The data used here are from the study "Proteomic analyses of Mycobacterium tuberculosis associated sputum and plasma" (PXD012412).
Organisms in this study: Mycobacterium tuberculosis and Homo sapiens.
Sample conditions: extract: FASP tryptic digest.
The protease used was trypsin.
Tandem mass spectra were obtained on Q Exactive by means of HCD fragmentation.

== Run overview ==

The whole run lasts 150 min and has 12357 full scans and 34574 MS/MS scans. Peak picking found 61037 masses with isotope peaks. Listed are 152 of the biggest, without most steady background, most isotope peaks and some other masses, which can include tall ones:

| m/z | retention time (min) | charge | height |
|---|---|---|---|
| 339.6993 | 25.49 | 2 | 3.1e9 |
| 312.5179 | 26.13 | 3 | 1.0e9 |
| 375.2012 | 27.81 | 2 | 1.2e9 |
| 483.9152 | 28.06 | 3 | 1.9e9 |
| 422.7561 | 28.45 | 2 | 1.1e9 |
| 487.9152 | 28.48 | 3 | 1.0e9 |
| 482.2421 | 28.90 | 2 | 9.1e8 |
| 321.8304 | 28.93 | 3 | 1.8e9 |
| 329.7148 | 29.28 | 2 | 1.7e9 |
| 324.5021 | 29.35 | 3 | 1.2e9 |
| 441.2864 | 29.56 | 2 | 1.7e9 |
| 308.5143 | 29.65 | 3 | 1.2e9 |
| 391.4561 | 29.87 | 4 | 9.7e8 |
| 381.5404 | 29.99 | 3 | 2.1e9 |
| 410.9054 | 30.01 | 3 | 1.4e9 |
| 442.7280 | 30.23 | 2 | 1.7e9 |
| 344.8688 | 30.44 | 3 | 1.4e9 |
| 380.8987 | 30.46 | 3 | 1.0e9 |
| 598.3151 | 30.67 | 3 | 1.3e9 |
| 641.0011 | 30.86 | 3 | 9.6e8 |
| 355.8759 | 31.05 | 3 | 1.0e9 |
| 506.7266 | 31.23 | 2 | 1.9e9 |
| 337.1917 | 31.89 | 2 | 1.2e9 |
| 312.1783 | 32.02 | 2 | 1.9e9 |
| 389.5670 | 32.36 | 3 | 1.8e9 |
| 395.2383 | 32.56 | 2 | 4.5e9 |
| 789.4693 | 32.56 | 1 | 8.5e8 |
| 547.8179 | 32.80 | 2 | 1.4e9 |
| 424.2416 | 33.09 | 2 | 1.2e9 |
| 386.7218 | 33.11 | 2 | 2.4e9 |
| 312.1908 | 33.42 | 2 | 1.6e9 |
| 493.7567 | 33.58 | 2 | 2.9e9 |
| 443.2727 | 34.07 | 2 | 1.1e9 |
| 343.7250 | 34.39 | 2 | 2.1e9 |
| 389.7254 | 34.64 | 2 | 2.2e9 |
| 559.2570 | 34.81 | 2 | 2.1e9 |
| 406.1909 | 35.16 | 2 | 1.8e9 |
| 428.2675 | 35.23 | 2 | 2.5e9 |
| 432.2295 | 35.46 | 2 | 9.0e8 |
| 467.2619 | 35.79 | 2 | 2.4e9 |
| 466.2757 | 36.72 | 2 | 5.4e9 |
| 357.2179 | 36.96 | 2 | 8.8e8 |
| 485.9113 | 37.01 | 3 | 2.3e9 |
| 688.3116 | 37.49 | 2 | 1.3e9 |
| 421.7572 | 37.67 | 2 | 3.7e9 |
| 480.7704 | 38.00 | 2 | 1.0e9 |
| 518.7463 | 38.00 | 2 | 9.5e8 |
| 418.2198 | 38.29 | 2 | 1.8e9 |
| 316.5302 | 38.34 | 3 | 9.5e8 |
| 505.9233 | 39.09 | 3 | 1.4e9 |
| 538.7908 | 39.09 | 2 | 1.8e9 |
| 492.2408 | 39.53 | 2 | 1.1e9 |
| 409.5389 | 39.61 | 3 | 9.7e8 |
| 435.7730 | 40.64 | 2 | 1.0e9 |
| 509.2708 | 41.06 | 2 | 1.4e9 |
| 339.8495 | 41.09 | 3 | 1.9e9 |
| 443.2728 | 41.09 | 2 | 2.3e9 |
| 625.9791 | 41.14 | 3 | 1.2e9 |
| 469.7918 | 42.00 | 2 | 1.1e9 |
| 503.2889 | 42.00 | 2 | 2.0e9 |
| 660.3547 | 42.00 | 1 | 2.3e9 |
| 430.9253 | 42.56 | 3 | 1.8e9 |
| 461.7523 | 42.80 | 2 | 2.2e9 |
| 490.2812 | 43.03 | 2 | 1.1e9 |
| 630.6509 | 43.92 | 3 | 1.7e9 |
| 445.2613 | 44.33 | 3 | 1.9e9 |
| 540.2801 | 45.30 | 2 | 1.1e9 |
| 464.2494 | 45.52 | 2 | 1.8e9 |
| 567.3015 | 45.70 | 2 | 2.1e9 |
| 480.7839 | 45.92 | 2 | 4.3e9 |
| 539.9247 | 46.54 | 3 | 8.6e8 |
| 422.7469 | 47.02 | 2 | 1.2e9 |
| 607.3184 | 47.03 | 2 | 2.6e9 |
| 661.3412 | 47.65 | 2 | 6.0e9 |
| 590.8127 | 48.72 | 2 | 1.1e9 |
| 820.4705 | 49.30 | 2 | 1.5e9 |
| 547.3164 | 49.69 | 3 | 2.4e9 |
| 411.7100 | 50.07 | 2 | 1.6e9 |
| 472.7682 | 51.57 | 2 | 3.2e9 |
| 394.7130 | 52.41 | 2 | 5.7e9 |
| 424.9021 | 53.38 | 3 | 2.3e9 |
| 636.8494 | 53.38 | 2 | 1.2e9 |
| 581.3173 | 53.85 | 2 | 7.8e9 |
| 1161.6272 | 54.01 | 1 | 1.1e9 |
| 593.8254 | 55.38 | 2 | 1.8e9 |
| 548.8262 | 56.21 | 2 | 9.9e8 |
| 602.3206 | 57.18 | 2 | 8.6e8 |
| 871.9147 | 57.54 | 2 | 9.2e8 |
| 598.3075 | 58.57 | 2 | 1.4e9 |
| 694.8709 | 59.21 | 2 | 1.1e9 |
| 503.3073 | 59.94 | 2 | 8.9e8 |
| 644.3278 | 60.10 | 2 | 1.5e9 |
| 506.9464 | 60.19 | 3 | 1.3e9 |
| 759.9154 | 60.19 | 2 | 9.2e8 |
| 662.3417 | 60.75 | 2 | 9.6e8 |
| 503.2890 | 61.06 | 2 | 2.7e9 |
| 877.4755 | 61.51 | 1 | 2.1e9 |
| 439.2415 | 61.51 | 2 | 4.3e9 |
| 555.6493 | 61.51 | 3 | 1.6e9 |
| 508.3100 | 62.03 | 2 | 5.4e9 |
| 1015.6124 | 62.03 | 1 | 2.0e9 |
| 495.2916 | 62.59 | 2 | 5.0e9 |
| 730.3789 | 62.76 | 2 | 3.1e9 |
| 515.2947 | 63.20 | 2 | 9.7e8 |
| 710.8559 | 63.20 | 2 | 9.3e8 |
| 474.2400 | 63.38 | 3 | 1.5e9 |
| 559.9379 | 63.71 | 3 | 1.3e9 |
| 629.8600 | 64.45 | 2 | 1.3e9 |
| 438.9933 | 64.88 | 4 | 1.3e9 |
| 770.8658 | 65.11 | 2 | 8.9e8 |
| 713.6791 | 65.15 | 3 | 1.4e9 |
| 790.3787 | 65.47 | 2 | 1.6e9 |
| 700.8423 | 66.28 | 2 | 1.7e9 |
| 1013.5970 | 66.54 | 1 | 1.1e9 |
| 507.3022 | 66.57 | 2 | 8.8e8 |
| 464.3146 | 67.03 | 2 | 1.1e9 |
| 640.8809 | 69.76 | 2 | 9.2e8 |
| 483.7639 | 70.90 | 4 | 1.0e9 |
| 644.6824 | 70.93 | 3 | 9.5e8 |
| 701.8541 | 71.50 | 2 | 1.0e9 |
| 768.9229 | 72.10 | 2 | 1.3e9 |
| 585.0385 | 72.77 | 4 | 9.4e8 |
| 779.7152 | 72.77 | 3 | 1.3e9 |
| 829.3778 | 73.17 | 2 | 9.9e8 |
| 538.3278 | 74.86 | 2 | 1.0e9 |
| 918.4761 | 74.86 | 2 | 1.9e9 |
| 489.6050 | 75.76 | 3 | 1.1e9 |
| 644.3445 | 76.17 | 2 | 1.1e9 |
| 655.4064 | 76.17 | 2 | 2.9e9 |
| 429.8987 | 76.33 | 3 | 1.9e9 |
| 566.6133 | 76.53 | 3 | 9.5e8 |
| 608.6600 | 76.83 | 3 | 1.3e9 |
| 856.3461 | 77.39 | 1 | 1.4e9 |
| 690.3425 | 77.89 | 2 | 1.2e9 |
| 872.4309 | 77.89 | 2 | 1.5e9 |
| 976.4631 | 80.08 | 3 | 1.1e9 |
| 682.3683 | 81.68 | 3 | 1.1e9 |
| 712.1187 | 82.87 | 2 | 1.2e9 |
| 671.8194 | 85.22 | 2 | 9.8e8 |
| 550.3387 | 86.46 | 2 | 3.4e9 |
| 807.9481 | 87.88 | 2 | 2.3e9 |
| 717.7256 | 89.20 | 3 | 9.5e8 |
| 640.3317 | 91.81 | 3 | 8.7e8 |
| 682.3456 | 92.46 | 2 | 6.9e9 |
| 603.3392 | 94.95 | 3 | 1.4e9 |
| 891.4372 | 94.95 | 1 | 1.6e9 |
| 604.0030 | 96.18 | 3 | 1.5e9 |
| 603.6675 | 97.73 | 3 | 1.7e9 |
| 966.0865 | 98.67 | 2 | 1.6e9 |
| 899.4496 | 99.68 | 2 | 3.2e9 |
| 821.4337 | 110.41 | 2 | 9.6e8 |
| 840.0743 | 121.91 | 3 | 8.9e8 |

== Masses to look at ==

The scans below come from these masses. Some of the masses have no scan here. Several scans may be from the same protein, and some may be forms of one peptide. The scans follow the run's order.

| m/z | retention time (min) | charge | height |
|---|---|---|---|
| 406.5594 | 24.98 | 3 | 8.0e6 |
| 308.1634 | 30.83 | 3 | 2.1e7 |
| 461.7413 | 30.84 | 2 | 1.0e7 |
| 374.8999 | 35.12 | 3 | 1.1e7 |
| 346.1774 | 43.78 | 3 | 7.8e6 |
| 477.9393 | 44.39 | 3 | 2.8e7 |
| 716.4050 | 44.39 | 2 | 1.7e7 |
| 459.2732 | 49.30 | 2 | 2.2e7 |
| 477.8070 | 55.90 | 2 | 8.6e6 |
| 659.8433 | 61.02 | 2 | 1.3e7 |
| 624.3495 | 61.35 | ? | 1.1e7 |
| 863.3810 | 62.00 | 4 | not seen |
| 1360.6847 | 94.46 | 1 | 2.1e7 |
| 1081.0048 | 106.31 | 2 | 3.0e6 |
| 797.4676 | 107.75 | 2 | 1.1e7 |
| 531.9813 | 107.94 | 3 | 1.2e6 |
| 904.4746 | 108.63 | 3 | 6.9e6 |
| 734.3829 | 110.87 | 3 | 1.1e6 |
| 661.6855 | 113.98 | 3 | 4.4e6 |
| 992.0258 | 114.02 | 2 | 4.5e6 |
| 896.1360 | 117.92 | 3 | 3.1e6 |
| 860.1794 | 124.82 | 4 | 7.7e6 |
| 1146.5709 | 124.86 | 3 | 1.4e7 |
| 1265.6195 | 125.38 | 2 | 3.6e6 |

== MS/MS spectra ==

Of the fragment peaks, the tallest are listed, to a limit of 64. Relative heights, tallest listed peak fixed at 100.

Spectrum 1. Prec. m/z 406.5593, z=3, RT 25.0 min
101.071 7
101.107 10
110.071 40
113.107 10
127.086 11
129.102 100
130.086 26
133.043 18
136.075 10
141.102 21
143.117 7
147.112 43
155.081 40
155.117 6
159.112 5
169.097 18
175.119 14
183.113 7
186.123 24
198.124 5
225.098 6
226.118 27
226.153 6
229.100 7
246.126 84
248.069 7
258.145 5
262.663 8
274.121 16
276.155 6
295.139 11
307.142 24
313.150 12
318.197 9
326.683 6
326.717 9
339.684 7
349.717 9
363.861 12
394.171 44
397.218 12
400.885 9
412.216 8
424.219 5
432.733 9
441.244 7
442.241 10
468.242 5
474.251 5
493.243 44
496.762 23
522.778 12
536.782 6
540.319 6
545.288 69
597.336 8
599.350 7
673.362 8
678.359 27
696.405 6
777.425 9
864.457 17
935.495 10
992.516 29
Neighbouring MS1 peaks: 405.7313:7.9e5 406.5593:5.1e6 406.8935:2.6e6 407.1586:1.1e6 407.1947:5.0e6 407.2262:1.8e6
Proposed peptide: KPGASVK(+57.02)VSC(+57.02)K (90%)
Matched peaks: 129.102 = y1-H2O, 545.288 = y10++, 394.171 = y3, 493.243 = y4, 147.112 = y1, 155.081 = PG internal, 992.516 = y9, 226.118 = PGA internal, 678.359 = y5, 130.086 = y1-NH3, 307.142 = y2, 496.762 = y9++, 169.097 = b4-NH3++, 133.043 = imm(C(cam)), 864.457 = y7, 313.150 = PGAS internal, 363.861 = y10+++, 127.086 = PG-CO internal, 935.495 = y8, 101.107 = a1, 400.885 = precursor-NH3+++, 432.733 = y7++, 777.425 = y6, 597.336 = PGASVK(+57.02) internal, 412.216 = PGASV internal, 248.069 = SC(+57.02) internal, 339.684 = y5++, 441.244 = b5, 226.153 = b2, 258.145 = ASV internal, 424.219 = b5-NH3

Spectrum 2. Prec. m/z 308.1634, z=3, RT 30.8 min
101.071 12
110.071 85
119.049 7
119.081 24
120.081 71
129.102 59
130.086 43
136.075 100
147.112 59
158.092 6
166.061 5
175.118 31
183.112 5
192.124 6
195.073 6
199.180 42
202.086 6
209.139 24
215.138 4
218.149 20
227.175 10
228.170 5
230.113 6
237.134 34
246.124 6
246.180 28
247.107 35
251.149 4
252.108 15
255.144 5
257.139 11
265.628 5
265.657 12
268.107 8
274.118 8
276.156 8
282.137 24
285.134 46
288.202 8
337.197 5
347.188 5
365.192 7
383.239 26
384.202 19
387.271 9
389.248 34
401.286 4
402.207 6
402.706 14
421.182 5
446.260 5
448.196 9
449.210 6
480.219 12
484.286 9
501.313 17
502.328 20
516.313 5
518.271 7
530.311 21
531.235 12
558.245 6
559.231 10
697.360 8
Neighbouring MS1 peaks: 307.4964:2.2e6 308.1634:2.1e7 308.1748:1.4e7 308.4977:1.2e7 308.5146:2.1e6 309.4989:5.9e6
Proposed peptide: TQYFHVK (99%)
Matched peaks: 136.075 = imm(Y), 110.071 = imm(H), 120.081 = imm(F), 147.112 = y1, 129.102 = y1-H2O, 285.134 = FH internal, 130.086 = y1-NH3, 237.134 = HV internal, 246.180 = y2, 383.239 = y3, 209.139 = HV-CO internal, 530.311 = y4, 384.202 = FHV internal, 402.706 = y6-NH3++, 101.071 = imm(Q), 265.657 = y4++, 257.139 = FH-CO internal, 448.196 = YFH internal, 230.113 = b2, 192.124 = y3++, 347.188 = y5++, 228.170 = y2-H2O

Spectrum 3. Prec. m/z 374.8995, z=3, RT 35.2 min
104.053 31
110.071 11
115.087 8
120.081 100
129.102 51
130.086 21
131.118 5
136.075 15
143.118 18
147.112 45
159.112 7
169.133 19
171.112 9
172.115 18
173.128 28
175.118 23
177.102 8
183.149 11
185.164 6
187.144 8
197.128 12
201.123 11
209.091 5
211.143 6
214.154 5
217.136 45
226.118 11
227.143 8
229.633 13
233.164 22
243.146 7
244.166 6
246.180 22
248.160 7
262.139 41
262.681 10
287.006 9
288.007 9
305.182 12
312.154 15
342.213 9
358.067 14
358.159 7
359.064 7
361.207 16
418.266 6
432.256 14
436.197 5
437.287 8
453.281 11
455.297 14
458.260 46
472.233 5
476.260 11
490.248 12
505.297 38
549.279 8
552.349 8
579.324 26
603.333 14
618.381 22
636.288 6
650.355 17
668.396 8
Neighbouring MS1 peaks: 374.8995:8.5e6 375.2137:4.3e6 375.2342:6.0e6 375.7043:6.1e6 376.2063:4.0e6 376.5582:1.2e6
Proposed peptide: INKVPLPVDK (99%)
Matched peaks: 129.102 = y1-H2O, 458.260 = y4, 147.112 = y1, 262.139 = y2, 130.086 = y1-NH3, 361.207 = y3, 312.154 = PVD internal, 455.297 = b4, 229.633 = y4++, 342.213 = NKV internal, 437.287 = b4-H2O, 552.349 = b5, 668.396 = y6

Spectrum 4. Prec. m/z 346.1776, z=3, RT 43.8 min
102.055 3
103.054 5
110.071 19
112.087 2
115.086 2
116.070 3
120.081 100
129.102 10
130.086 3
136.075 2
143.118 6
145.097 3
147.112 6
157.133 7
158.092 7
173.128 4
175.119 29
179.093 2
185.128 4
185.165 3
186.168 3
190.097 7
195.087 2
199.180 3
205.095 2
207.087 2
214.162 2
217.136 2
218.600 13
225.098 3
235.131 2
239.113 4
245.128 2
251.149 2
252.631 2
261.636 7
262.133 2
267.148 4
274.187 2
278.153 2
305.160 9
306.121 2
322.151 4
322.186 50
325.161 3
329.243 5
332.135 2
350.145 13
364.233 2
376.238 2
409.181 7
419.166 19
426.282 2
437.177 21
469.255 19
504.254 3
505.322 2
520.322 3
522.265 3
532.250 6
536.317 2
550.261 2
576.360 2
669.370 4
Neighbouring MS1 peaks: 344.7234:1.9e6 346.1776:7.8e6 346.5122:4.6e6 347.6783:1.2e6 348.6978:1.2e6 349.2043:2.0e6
Proposed peptide: ETHSLFFR (99%)
Matched peaks: 120.081 = imm(F), 322.186 = y2, 175.119 = y1, 437.177 = b4-H2O, 110.071 = imm(H), 469.255 = y3, 350.145 = b3-H2O, 305.160 = y2-NH3, 158.092 = y1-NH3, 669.370 = y5, 239.113 = TH internal, 225.098 = HS internal, 102.055 = a1, 550.261 = b5-H2O, 112.087 = imm(R-NH3), 235.131 = y3++, 207.087 = HS-H2O internal

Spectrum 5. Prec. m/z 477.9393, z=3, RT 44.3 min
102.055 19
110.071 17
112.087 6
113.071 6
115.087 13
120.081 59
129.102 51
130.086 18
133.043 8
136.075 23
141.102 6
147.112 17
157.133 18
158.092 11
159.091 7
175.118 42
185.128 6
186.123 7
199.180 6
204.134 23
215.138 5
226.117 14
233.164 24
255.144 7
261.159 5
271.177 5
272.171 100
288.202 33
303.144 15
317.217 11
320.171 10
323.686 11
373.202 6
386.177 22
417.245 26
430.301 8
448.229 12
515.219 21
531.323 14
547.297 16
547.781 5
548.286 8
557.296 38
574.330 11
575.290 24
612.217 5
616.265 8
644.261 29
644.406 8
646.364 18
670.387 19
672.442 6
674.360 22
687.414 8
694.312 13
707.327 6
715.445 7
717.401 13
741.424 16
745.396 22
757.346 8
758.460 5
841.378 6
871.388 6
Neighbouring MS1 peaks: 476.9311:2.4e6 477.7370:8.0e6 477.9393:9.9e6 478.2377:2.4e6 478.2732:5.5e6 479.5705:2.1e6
Proposed peptide: YRPGTVALR(+0.98)EIR (90%)
Matched peaks: 175.118 = y1, 288.202 = y2, 417.245 = y3, 575.290 = b5, 136.075 = imm(Y), 674.360 = b6, 745.396 = b7, 670.387 = y5-NH3, 102.055 = imm(E), 646.364 = a6, 741.424 = y6-NH3, 547.297 = a5, 303.144 = b2-NH3, 717.401 = a7, 574.330 = y4, 158.092 = y1-NH3, 320.171 = b2, 687.414 = y5, 373.202 = b7++, 112.087 = imm(R-NH3), 271.177 = y2-NH3

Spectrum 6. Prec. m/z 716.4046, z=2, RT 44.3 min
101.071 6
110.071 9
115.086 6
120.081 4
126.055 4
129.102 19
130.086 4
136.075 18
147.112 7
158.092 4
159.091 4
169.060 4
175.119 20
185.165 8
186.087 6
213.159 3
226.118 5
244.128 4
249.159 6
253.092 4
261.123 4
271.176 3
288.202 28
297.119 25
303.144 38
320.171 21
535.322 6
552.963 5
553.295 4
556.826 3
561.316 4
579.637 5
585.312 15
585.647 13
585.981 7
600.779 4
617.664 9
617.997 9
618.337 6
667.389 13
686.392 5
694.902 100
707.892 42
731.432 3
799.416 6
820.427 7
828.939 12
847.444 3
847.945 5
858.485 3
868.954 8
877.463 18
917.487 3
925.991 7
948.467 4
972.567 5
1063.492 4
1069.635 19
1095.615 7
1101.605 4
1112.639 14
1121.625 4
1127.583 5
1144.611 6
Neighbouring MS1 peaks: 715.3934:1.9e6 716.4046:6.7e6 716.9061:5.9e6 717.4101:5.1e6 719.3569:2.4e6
Proposed peptide: YRPGTVALR(+0.98)EIR (40%)
Matched peaks: 707.892 = precursor-NH3++, 303.144 = b2-NH3, 288.202 = y2, 320.171 = b2, 175.119 = y1, 136.075 = imm(Y), 1112.639 = y10, 1095.615 = y10-NH3, 1144.611 = b10, 1127.583 = b10-NH3, 158.092 = y1-NH3, 556.826 = y10++, 858.485 = b8, 271.176 = y2-NH3

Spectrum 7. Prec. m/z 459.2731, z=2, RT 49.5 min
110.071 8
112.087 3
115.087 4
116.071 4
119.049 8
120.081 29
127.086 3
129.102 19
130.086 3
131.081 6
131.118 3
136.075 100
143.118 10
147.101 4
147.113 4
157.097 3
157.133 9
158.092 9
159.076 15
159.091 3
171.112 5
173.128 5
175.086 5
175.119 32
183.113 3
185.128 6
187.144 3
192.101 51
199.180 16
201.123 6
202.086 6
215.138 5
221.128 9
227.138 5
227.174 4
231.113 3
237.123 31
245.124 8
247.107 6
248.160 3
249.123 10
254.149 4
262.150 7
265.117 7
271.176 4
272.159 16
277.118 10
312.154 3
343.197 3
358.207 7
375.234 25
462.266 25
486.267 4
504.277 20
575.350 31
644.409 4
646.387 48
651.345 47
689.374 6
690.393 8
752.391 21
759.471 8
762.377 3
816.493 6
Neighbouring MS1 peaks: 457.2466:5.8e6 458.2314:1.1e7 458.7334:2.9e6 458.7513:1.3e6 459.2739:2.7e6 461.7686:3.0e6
Proposed peptide: TGLALSSLR (99%)
Matched peaks: 646.387 = y6, 175.119 = y1, 575.350 = y5, 375.234 = y3, 462.266 = y4, 272.159 = b3, 159.076 = b2, 158.092 = y1-NH3, 759.471 = y7, 358.207 = y3-NH3, 816.493 = y8, 131.081 = a2, 271.176 = y2-NH3, 254.149 = b3-H2O, 343.197 = b4, 112.087 = imm(R-NH3)

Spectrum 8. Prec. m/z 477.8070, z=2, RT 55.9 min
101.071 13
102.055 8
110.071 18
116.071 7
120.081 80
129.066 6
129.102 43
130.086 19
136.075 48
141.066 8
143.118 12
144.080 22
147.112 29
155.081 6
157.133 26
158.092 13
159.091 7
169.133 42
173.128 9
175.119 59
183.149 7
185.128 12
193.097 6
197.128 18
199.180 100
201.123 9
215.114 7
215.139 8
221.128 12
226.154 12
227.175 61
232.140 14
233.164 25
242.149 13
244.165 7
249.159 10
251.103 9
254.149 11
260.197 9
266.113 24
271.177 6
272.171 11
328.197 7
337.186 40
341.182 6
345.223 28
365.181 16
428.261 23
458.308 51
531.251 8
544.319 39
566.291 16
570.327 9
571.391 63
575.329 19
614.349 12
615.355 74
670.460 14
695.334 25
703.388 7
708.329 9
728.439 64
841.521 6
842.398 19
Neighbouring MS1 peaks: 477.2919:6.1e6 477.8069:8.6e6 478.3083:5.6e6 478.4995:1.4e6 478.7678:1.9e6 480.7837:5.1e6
Proposed peptide: LLIAGLQAR (99%)
Matched peaks: 199.180 = a2, 615.355 = y6, 728.439 = y7, 227.175 = b2, 175.119 = y1, 544.319 = y5, 101.071 = imm(Q), 158.092 = y1-NH3, 242.149 = IAG internal, 841.521 = y8

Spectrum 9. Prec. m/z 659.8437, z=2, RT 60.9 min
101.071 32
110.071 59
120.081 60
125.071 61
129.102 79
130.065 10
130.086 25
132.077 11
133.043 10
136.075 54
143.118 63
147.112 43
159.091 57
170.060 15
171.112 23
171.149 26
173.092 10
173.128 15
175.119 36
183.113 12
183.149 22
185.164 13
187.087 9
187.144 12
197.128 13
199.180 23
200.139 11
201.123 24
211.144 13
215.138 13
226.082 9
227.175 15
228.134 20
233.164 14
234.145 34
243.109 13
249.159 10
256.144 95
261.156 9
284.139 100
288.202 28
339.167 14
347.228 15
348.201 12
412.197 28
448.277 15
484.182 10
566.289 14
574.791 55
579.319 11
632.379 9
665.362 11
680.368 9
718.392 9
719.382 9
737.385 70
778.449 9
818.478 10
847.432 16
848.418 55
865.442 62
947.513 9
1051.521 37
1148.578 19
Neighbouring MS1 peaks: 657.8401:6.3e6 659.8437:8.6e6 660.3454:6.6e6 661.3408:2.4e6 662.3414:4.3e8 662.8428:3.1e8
Proposed peptide: AVPWQGTMTLSK (99%)
Matched peaks: 129.102 = y1-H2O, 737.385 = y7, 143.118 = a2, 865.442 = y8, 159.091 = imm(W), 848.418 = y8-NH3, 574.791 = y10++, 147.112 = y1, 1051.521 = y9, 234.145 = y2, 101.071 = imm(Q), 412.197 = PWQ internal, 130.086 = y1-NH3, 171.112 = b2, 1148.578 = y10, 847.432 = y8-H2O, 347.228 = y3, 448.277 = y4, 579.319 = y5, 680.368 = y6

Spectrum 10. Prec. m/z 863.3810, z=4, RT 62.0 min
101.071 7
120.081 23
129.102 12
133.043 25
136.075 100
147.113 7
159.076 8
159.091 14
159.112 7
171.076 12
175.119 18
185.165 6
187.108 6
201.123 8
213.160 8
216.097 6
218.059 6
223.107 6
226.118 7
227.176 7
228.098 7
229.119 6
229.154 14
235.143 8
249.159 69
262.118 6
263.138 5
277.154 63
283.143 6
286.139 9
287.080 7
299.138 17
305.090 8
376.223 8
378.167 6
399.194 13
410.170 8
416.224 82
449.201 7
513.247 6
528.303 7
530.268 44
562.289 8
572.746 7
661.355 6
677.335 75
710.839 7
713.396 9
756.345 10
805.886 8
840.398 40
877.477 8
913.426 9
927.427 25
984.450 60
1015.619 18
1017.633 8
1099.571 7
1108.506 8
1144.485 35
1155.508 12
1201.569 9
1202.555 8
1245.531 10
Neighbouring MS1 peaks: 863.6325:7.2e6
Proposed peptide: unidentified

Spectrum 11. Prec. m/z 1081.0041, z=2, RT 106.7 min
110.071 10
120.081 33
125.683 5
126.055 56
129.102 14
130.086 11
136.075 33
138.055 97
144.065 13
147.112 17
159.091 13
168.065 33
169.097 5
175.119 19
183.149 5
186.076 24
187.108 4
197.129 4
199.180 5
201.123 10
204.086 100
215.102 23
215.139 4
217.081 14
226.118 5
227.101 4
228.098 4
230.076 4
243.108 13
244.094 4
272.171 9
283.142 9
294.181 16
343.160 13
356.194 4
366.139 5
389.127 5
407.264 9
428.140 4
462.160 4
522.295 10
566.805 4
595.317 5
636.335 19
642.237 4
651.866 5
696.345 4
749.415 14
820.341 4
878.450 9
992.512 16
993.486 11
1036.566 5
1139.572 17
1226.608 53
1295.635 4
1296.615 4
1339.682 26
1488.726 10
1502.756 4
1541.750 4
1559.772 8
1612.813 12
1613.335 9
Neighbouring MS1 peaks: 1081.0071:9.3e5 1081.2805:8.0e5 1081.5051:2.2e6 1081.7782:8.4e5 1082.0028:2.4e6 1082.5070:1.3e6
Proposed peptide: VDTDGNGYISFNELNDLFK (99%)
Matched peaks: 1226.608 = y10, 136.075 = imm(Y), 120.081 = imm(F), 1339.682 = y11, 215.102 = b2, 636.335 = y5, 147.112 = y1, 1139.572 = y9, 992.512 = y8, 294.181 = y2, 129.102 = y1-H2O, 749.415 = y6, 343.160 = LND internal, 130.086 = y1-NH3, 522.295 = y4, 878.450 = y7, 407.264 = y3, 1559.772 = y13, 389.127 = DTDG internal, 187.108 = a2, 1541.750 = y13-H2O, 642.237 = b7-NH3, 1502.756 = y12

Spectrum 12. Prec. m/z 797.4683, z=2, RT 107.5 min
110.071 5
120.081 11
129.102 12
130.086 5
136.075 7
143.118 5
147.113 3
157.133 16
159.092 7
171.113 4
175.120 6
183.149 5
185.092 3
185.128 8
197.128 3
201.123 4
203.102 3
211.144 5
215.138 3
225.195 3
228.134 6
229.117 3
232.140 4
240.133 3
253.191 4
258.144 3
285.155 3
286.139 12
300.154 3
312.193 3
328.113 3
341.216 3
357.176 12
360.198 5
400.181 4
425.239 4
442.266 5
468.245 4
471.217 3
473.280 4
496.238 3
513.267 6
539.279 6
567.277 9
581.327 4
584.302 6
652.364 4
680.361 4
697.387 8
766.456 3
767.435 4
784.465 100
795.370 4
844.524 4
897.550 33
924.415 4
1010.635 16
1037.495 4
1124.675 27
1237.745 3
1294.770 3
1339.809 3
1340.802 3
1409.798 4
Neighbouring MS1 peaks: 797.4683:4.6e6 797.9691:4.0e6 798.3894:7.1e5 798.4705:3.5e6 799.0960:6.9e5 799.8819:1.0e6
Proposed peptide: AIDGLNLLPTLLQGR (99%)
Matched peaks: 784.465 = y7, 897.550 = y8, 1124.675 = y10, 157.133 = a2, 1010.635 = y9, 357.176 = b4, 286.139 = IDG internal, 567.277 = b6-NH3, 697.387 = b7, 185.128 = b2, 175.120 = y1, 584.302 = b6, 228.134 = LN internal, 183.149 = LP-CO internal, 360.198 = y3, 143.118 = GL-CO internal, 211.144 = LP internal, 767.435 = y7-NH3, 1409.798 = y13, 201.123 = ID-CO internal, 171.113 = GL internal, 473.280 = y4, 400.181 = DGLN internal, 232.140 = y2, 680.361 = b7-NH3, 1294.770 = y12, 215.138 = TL internal, 197.128 = TL-H2O internal, 285.155 = GLN internal, 766.456 = y7-H2O, 229.117 = ID internal, 341.216 = LNL internal, 300.154 = b3, 312.193 = LPT internal

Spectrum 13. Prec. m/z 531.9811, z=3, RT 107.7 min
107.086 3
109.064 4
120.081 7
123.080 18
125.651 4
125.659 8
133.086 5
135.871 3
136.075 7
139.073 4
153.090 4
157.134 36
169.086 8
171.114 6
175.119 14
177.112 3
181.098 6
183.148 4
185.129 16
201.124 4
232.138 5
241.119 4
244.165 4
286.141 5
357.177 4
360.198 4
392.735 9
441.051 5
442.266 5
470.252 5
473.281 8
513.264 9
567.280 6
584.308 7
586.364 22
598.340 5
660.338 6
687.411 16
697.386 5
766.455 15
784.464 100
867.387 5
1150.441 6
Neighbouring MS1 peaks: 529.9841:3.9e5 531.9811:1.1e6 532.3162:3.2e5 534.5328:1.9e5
Same neutral mass as scan 12, in a different charge state and at about the same time. Shared peaks include scan 12's b4, b6, b7, y1, y2, y3, y4 and y7.
Proposed peptide: AIDGLNLLPTLLQGR (99%)
Matched peaks: 784.464 = y7, 157.134 = a2, 586.364 = y5, 687.411 = y6, 185.129 = b2, 766.455 = y7-H2O, 175.119 = y1, 392.735 = y7++, 473.281 = y4, 584.308 = b6, 171.114 = GL internal, 567.280 = b6-NH3, 286.141 = IDG internal, 697.386 = b7, 232.138 = y2, 360.198 = y3, 357.177 = b4

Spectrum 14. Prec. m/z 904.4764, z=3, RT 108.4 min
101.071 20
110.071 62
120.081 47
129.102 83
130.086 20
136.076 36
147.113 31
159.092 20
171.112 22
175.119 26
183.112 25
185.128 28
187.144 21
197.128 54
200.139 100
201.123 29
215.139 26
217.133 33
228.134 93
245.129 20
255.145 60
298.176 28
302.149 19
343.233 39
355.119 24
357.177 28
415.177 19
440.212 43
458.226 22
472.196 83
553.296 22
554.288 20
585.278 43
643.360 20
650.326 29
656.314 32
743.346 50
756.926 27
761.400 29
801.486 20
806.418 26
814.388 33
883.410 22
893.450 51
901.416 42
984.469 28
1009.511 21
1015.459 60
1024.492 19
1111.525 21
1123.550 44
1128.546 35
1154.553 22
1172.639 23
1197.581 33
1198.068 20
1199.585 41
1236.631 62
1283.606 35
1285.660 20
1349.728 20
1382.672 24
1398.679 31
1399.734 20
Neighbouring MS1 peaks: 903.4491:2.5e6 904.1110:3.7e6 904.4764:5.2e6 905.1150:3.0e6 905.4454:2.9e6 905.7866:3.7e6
Proposed peptide: KLTPFTIQENLNLALNSASAIGC(+57.02)HV (99%)
Matched peaks: 472.196 = y4, 110.071 = imm(H), 1015.459 = y10, 255.145 = y2, 743.346 = y7, 120.081 = imm(F), 585.278 = y5, 901.416 = y9, 1199.585 = y12, 343.233 = b3, 1128.546 = y11, 814.388 = y8, 656.314 = y6, 761.400 = y15-H2O++, 357.177 = ENL internal, 756.926 = b13++, 355.119 = GC(+57.02)H internal, 1172.639 = b10, 883.410 = y9-H2O, 1111.525 = y11-NH3, 101.071 = imm(Q), 801.486 = b7, 643.360 = b11++, 1399.734 = b12, 415.177 = y3

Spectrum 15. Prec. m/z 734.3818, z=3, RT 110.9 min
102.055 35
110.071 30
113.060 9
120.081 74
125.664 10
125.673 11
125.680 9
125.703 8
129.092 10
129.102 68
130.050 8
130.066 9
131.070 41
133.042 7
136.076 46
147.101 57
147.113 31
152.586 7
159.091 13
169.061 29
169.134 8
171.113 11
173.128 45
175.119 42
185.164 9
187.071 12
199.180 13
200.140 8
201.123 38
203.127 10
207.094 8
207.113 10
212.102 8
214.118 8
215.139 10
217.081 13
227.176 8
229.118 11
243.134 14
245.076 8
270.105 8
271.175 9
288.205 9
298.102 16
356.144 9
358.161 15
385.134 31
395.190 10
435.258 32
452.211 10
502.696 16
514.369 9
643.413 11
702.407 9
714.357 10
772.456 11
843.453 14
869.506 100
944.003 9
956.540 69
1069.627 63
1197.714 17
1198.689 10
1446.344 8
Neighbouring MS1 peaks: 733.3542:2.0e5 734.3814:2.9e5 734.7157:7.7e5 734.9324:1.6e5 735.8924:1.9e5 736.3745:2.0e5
Proposed peptide: EGESLEDLMKLSPEELLLR (99%)
Matched peaks: 869.506 = y7, 956.540 = y8, 1069.627 = y9, 175.119 = y1, 102.055 = a1, 435.258 = y7++, 385.134 = b4-H2O, 169.061 = b2-H2O, 1197.714 = y10, 298.102 = b3-H2O, 358.161 = LED internal, 843.453 = y14++, 187.071 = b2, 643.413 = y5, 772.456 = y6, 271.175 = y2-NH3, 288.205 = y2, 514.369 = y4, 356.144 = PEE internal

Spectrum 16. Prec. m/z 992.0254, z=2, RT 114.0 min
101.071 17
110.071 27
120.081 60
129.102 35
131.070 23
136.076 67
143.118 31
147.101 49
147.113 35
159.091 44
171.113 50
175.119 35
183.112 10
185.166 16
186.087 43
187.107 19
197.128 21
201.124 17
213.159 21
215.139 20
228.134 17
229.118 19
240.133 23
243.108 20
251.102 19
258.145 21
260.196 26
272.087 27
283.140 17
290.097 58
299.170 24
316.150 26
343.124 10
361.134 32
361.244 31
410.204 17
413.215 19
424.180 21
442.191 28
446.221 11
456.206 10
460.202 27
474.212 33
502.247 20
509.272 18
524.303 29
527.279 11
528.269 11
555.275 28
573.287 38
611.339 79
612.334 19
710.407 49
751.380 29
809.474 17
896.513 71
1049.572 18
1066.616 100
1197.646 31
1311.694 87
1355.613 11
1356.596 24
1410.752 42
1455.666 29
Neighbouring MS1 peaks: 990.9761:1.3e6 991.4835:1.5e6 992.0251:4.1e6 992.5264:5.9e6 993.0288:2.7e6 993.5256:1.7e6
Proposed peptide: VASSDLVNMGISVVSYTLK (99%)
Matched peaks: 1066.616 = y10, 1311.694 = y12, 611.339 = y5, 896.513 = y8, 136.076 = imm(Y), 290.097 = SSD internal, 171.113 = b2, 710.407 = y6, 1410.752 = y13, 573.287 = b6, 129.102 = y1-H2O, 147.113 = y1, 361.134 = ASSD internal, 1197.646 = y11, 143.118 = a2, 361.244 = y3, 524.303 = y4, 555.275 = b6-H2O, 442.191 = b5-H2O, 460.202 = b5, 272.087 = SSD-H2O internal, 316.150 = SDL internal, 260.196 = y2, 240.133 = b3-H2O, 213.159 = LV internal, 258.145 = b3, 197.128 = TL-H2O internal, 215.139 = TL internal, 251.102 = SY internal, 229.118 = DL internal, 187.107 = SV internal, 809.474 = y7, 201.124 = IS internal, 185.166 = LV-CO internal, 183.112 = IS-H2O internal

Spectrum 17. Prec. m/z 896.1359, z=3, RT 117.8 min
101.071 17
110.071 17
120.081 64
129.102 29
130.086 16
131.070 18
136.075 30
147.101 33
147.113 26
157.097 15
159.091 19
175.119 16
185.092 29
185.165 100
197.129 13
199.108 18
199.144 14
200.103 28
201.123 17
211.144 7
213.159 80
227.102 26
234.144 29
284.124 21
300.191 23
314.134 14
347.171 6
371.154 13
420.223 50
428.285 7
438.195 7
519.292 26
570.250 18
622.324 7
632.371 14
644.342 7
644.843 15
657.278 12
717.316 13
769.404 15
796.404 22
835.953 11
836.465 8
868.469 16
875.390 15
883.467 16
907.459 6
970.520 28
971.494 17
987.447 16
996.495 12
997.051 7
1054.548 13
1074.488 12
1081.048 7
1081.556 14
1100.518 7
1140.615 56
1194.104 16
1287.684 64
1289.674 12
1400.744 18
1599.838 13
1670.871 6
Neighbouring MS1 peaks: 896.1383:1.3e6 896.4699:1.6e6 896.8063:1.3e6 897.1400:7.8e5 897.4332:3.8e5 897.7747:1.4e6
Proposed peptide: VLSPEGSAQFAAQIFGLSNHLVWSK (99%)
Matched peaks: 185.165 = a2, 213.159 = b2, 1287.684 = y11, 120.081 = imm(F), 1140.615 = y10, 420.223 = y3, 234.144 = y2, 129.102 = y1-H2O, 185.092 = SP internal, 970.520 = y8, 200.103 = AQ internal, 519.292 = y4, 147.113 = y1, 227.102 = PE internal, 300.191 = b3, 796.404 = y22+++, 284.124 = PEG internal, 159.091 = imm(W), 1400.744 = y12, 199.108 = PE-CO internal, 570.250 = PEGSAQ internal, 201.123 = LS internal, 101.071 = imm(Q), 110.071 = imm(H), 130.086 = y1-NH3, 883.467 = y7, 1194.104 = y22++, 157.097 = SP-CO internal, 632.371 = y5, 314.134 = SPE internal, 1081.556 = y20++ 13C, 371.154 = SPEG internal, 1599.838 = y14, 835.953 = y15++, 644.342 = y11++, 1081.048 = y20++, 347.171 = AQF internal, 1670.871 = y15

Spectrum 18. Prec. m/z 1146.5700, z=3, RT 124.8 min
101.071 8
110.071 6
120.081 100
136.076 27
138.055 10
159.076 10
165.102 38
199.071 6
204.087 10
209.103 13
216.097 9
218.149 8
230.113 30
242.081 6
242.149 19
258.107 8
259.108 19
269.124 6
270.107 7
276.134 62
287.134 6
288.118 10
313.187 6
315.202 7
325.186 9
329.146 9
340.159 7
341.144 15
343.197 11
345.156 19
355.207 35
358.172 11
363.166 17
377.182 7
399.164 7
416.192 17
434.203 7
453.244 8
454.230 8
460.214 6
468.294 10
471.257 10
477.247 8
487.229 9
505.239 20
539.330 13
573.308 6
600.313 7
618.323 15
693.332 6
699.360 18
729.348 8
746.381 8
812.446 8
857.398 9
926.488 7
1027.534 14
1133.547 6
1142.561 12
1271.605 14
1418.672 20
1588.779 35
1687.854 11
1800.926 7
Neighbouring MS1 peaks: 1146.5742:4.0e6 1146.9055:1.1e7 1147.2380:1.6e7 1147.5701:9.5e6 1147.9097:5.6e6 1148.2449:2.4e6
Proposed peptide: FQSAAIGALQEASEAYLVGLFEDTNLC(+57.02)AIHAK (99%)
Matched peaks: 120.081 = imm(F), 276.134 = b2, 1588.779 = y14, 355.207 = y3, 230.113 = SAA internal, 136.076 = imm(Y), 505.239 = b5, 1418.672 = y12, 242.149 = LQ internal, 345.156 = b3-H2O, 259.108 = b2-NH3, 699.360 = y6, 416.192 = b4-H2O, 363.166 = b3, 618.323 = b6, 1271.605 = y11, 1027.534 = y9, 209.103 = HA internal, 539.330 = y5, 1142.561 = y10, 358.172 = QSAA internal, 1687.854 = y15, 343.197 = SAAI internal, 159.076 = SA internal, 288.118 = EAS internal, 468.294 = y4, 329.146 = QEA internal, 487.229 = b5-H2O, 216.097 = QS internal, 218.149 = y2, 258.107 = QE internal, 746.381 = b8, 101.071 = imm(Q), 477.247 = a5, 812.446 = y7, 434.203 = b4, 600.313 = b6-H2O, 1800.926 = y16, 926.488 = y8, 270.107 = EAS-H2O internal, 313.187 = ALQ internal, 269.124 = QSA-H2O internal, 110.071 = imm(H), 287.134 = QSA internal

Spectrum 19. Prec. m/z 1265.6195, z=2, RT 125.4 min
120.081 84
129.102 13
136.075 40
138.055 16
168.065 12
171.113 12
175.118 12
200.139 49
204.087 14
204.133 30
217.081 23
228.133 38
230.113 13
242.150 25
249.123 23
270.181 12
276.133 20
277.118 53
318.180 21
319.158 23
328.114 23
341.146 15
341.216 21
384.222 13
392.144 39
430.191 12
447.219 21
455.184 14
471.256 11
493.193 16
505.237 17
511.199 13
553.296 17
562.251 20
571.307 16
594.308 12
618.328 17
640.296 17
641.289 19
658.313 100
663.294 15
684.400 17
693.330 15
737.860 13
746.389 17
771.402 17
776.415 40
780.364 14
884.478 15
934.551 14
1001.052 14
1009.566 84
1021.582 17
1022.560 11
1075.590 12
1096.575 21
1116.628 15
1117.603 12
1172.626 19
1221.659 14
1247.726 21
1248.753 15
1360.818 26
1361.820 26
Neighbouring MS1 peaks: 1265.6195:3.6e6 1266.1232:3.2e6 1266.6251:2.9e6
Relative to scan 18, the neutral mass is about 907.46 Da lighter. Recurring here: scan 18's b2, b5, b6 and b8. Shifted by that mass: scan 18's y12 to 511.199 (y4 here).
Proposed peptide: FQSAAIGALQEASEAYLVGLFEDT (80%)
Matched peaks: 658.313 = b7-NH3, 120.081 = imm(F), 136.075 = imm(Y), 392.144 = FED internal, 242.150 = AIG internal, 217.081 = y2-H2O, 447.219 = GLFE internal, 318.180 = GLF internal, 276.133 = b2, 618.328 = b6, 746.389 = b8, 505.237 = b5, 493.193 = y4-H2O, 663.294 = y6-H2O, 780.364 = y7, 230.113 = SAA internal, 511.199 = y4, 270.181 = LVG internal

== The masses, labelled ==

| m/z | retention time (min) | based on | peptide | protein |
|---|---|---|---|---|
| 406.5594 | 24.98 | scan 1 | KPGASVK(+57.02)VSC(+57.02)K | IGHV1-46 (or a close relative) |
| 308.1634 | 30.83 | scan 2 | TQYFHVK | MNDA |
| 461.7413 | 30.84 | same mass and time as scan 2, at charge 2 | TQYFHVK | MNDA |
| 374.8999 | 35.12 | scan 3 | INKVPLPVDK | SCGB3A2 |
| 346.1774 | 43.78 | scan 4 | ETHSLFFR | DDOST |
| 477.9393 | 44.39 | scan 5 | YRPGTVALR(+0.98)EIR | H3-3A (or a close relative) |
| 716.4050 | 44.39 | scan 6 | YRPGTVALR(+0.98)EIR (only a guess) | H3-3A (or a close relative), if the peptide is right |
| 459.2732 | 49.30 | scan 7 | TGLALSSLR | CD14 |
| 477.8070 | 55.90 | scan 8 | LLIAGLQAR | DDOST |
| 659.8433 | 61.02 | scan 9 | AVPWQGTMTLSK | CST3 |
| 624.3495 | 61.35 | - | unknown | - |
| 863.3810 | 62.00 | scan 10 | unknown | - |
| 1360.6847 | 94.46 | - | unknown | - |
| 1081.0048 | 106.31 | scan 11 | VDTDGNGYISFNELNDLFK | LCP1 |
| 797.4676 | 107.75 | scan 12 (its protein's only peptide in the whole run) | AIDGLNLLPTLLQGR | GALNS (rests on one peptide) |
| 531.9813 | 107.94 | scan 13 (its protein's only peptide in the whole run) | AIDGLNLLPTLLQGR | GALNS (rests on one peptide) |
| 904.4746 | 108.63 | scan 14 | KLTPFTIQENLNLALNSASAIGC(+57.02)HV | LCP1 |
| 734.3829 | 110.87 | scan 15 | EGESLEDLMKLSPEELLLR | LCP1 |
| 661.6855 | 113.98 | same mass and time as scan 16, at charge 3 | VASSDLVNMGISVVSYTLK | FLOT1 |
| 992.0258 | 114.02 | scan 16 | VASSDLVNMGISVVSYTLK | FLOT1 |
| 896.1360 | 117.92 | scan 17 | VLSPEGSAQFAAQIFGLSNHLVWSK | PAICS |
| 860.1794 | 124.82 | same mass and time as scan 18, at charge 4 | FQSAAIGALQEASEAYLVGLFEDTNLC(+57.02)AIHAK | H3-3A |
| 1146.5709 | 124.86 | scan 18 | FQSAAIGALQEASEAYLVGLFEDTNLC(+57.02)AIHAK | H3-3A |
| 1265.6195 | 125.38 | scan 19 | FQSAAIGALQEASEAYLVGLFEDT (uncertain) | H3-3A, if the peptide is right |

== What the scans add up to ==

- Scans 4 and 8: 2 peptides of Dolichyl-diphosphooligosaccharide--protein glycosyltransferase 48 kDa subunit (DDOST, P39656). These scans cover residues 58-65 and 242-250 of its 456 residues.
- Scans 5 and 18: 2 peptides of Histone H3.3 (H3-3A, P84243). These scans cover residues 42-53 and 85-116 of its 136 residues. 1 of the peptides could also come from a close relative. Scans 6 and 19 may belong here too.
- Scans 11, 14 and 15: 3 peptides of Plastin-2 (LCP1, P13796). These scans cover residues 21-39, 184-208 and 254-272 of its 627 residues.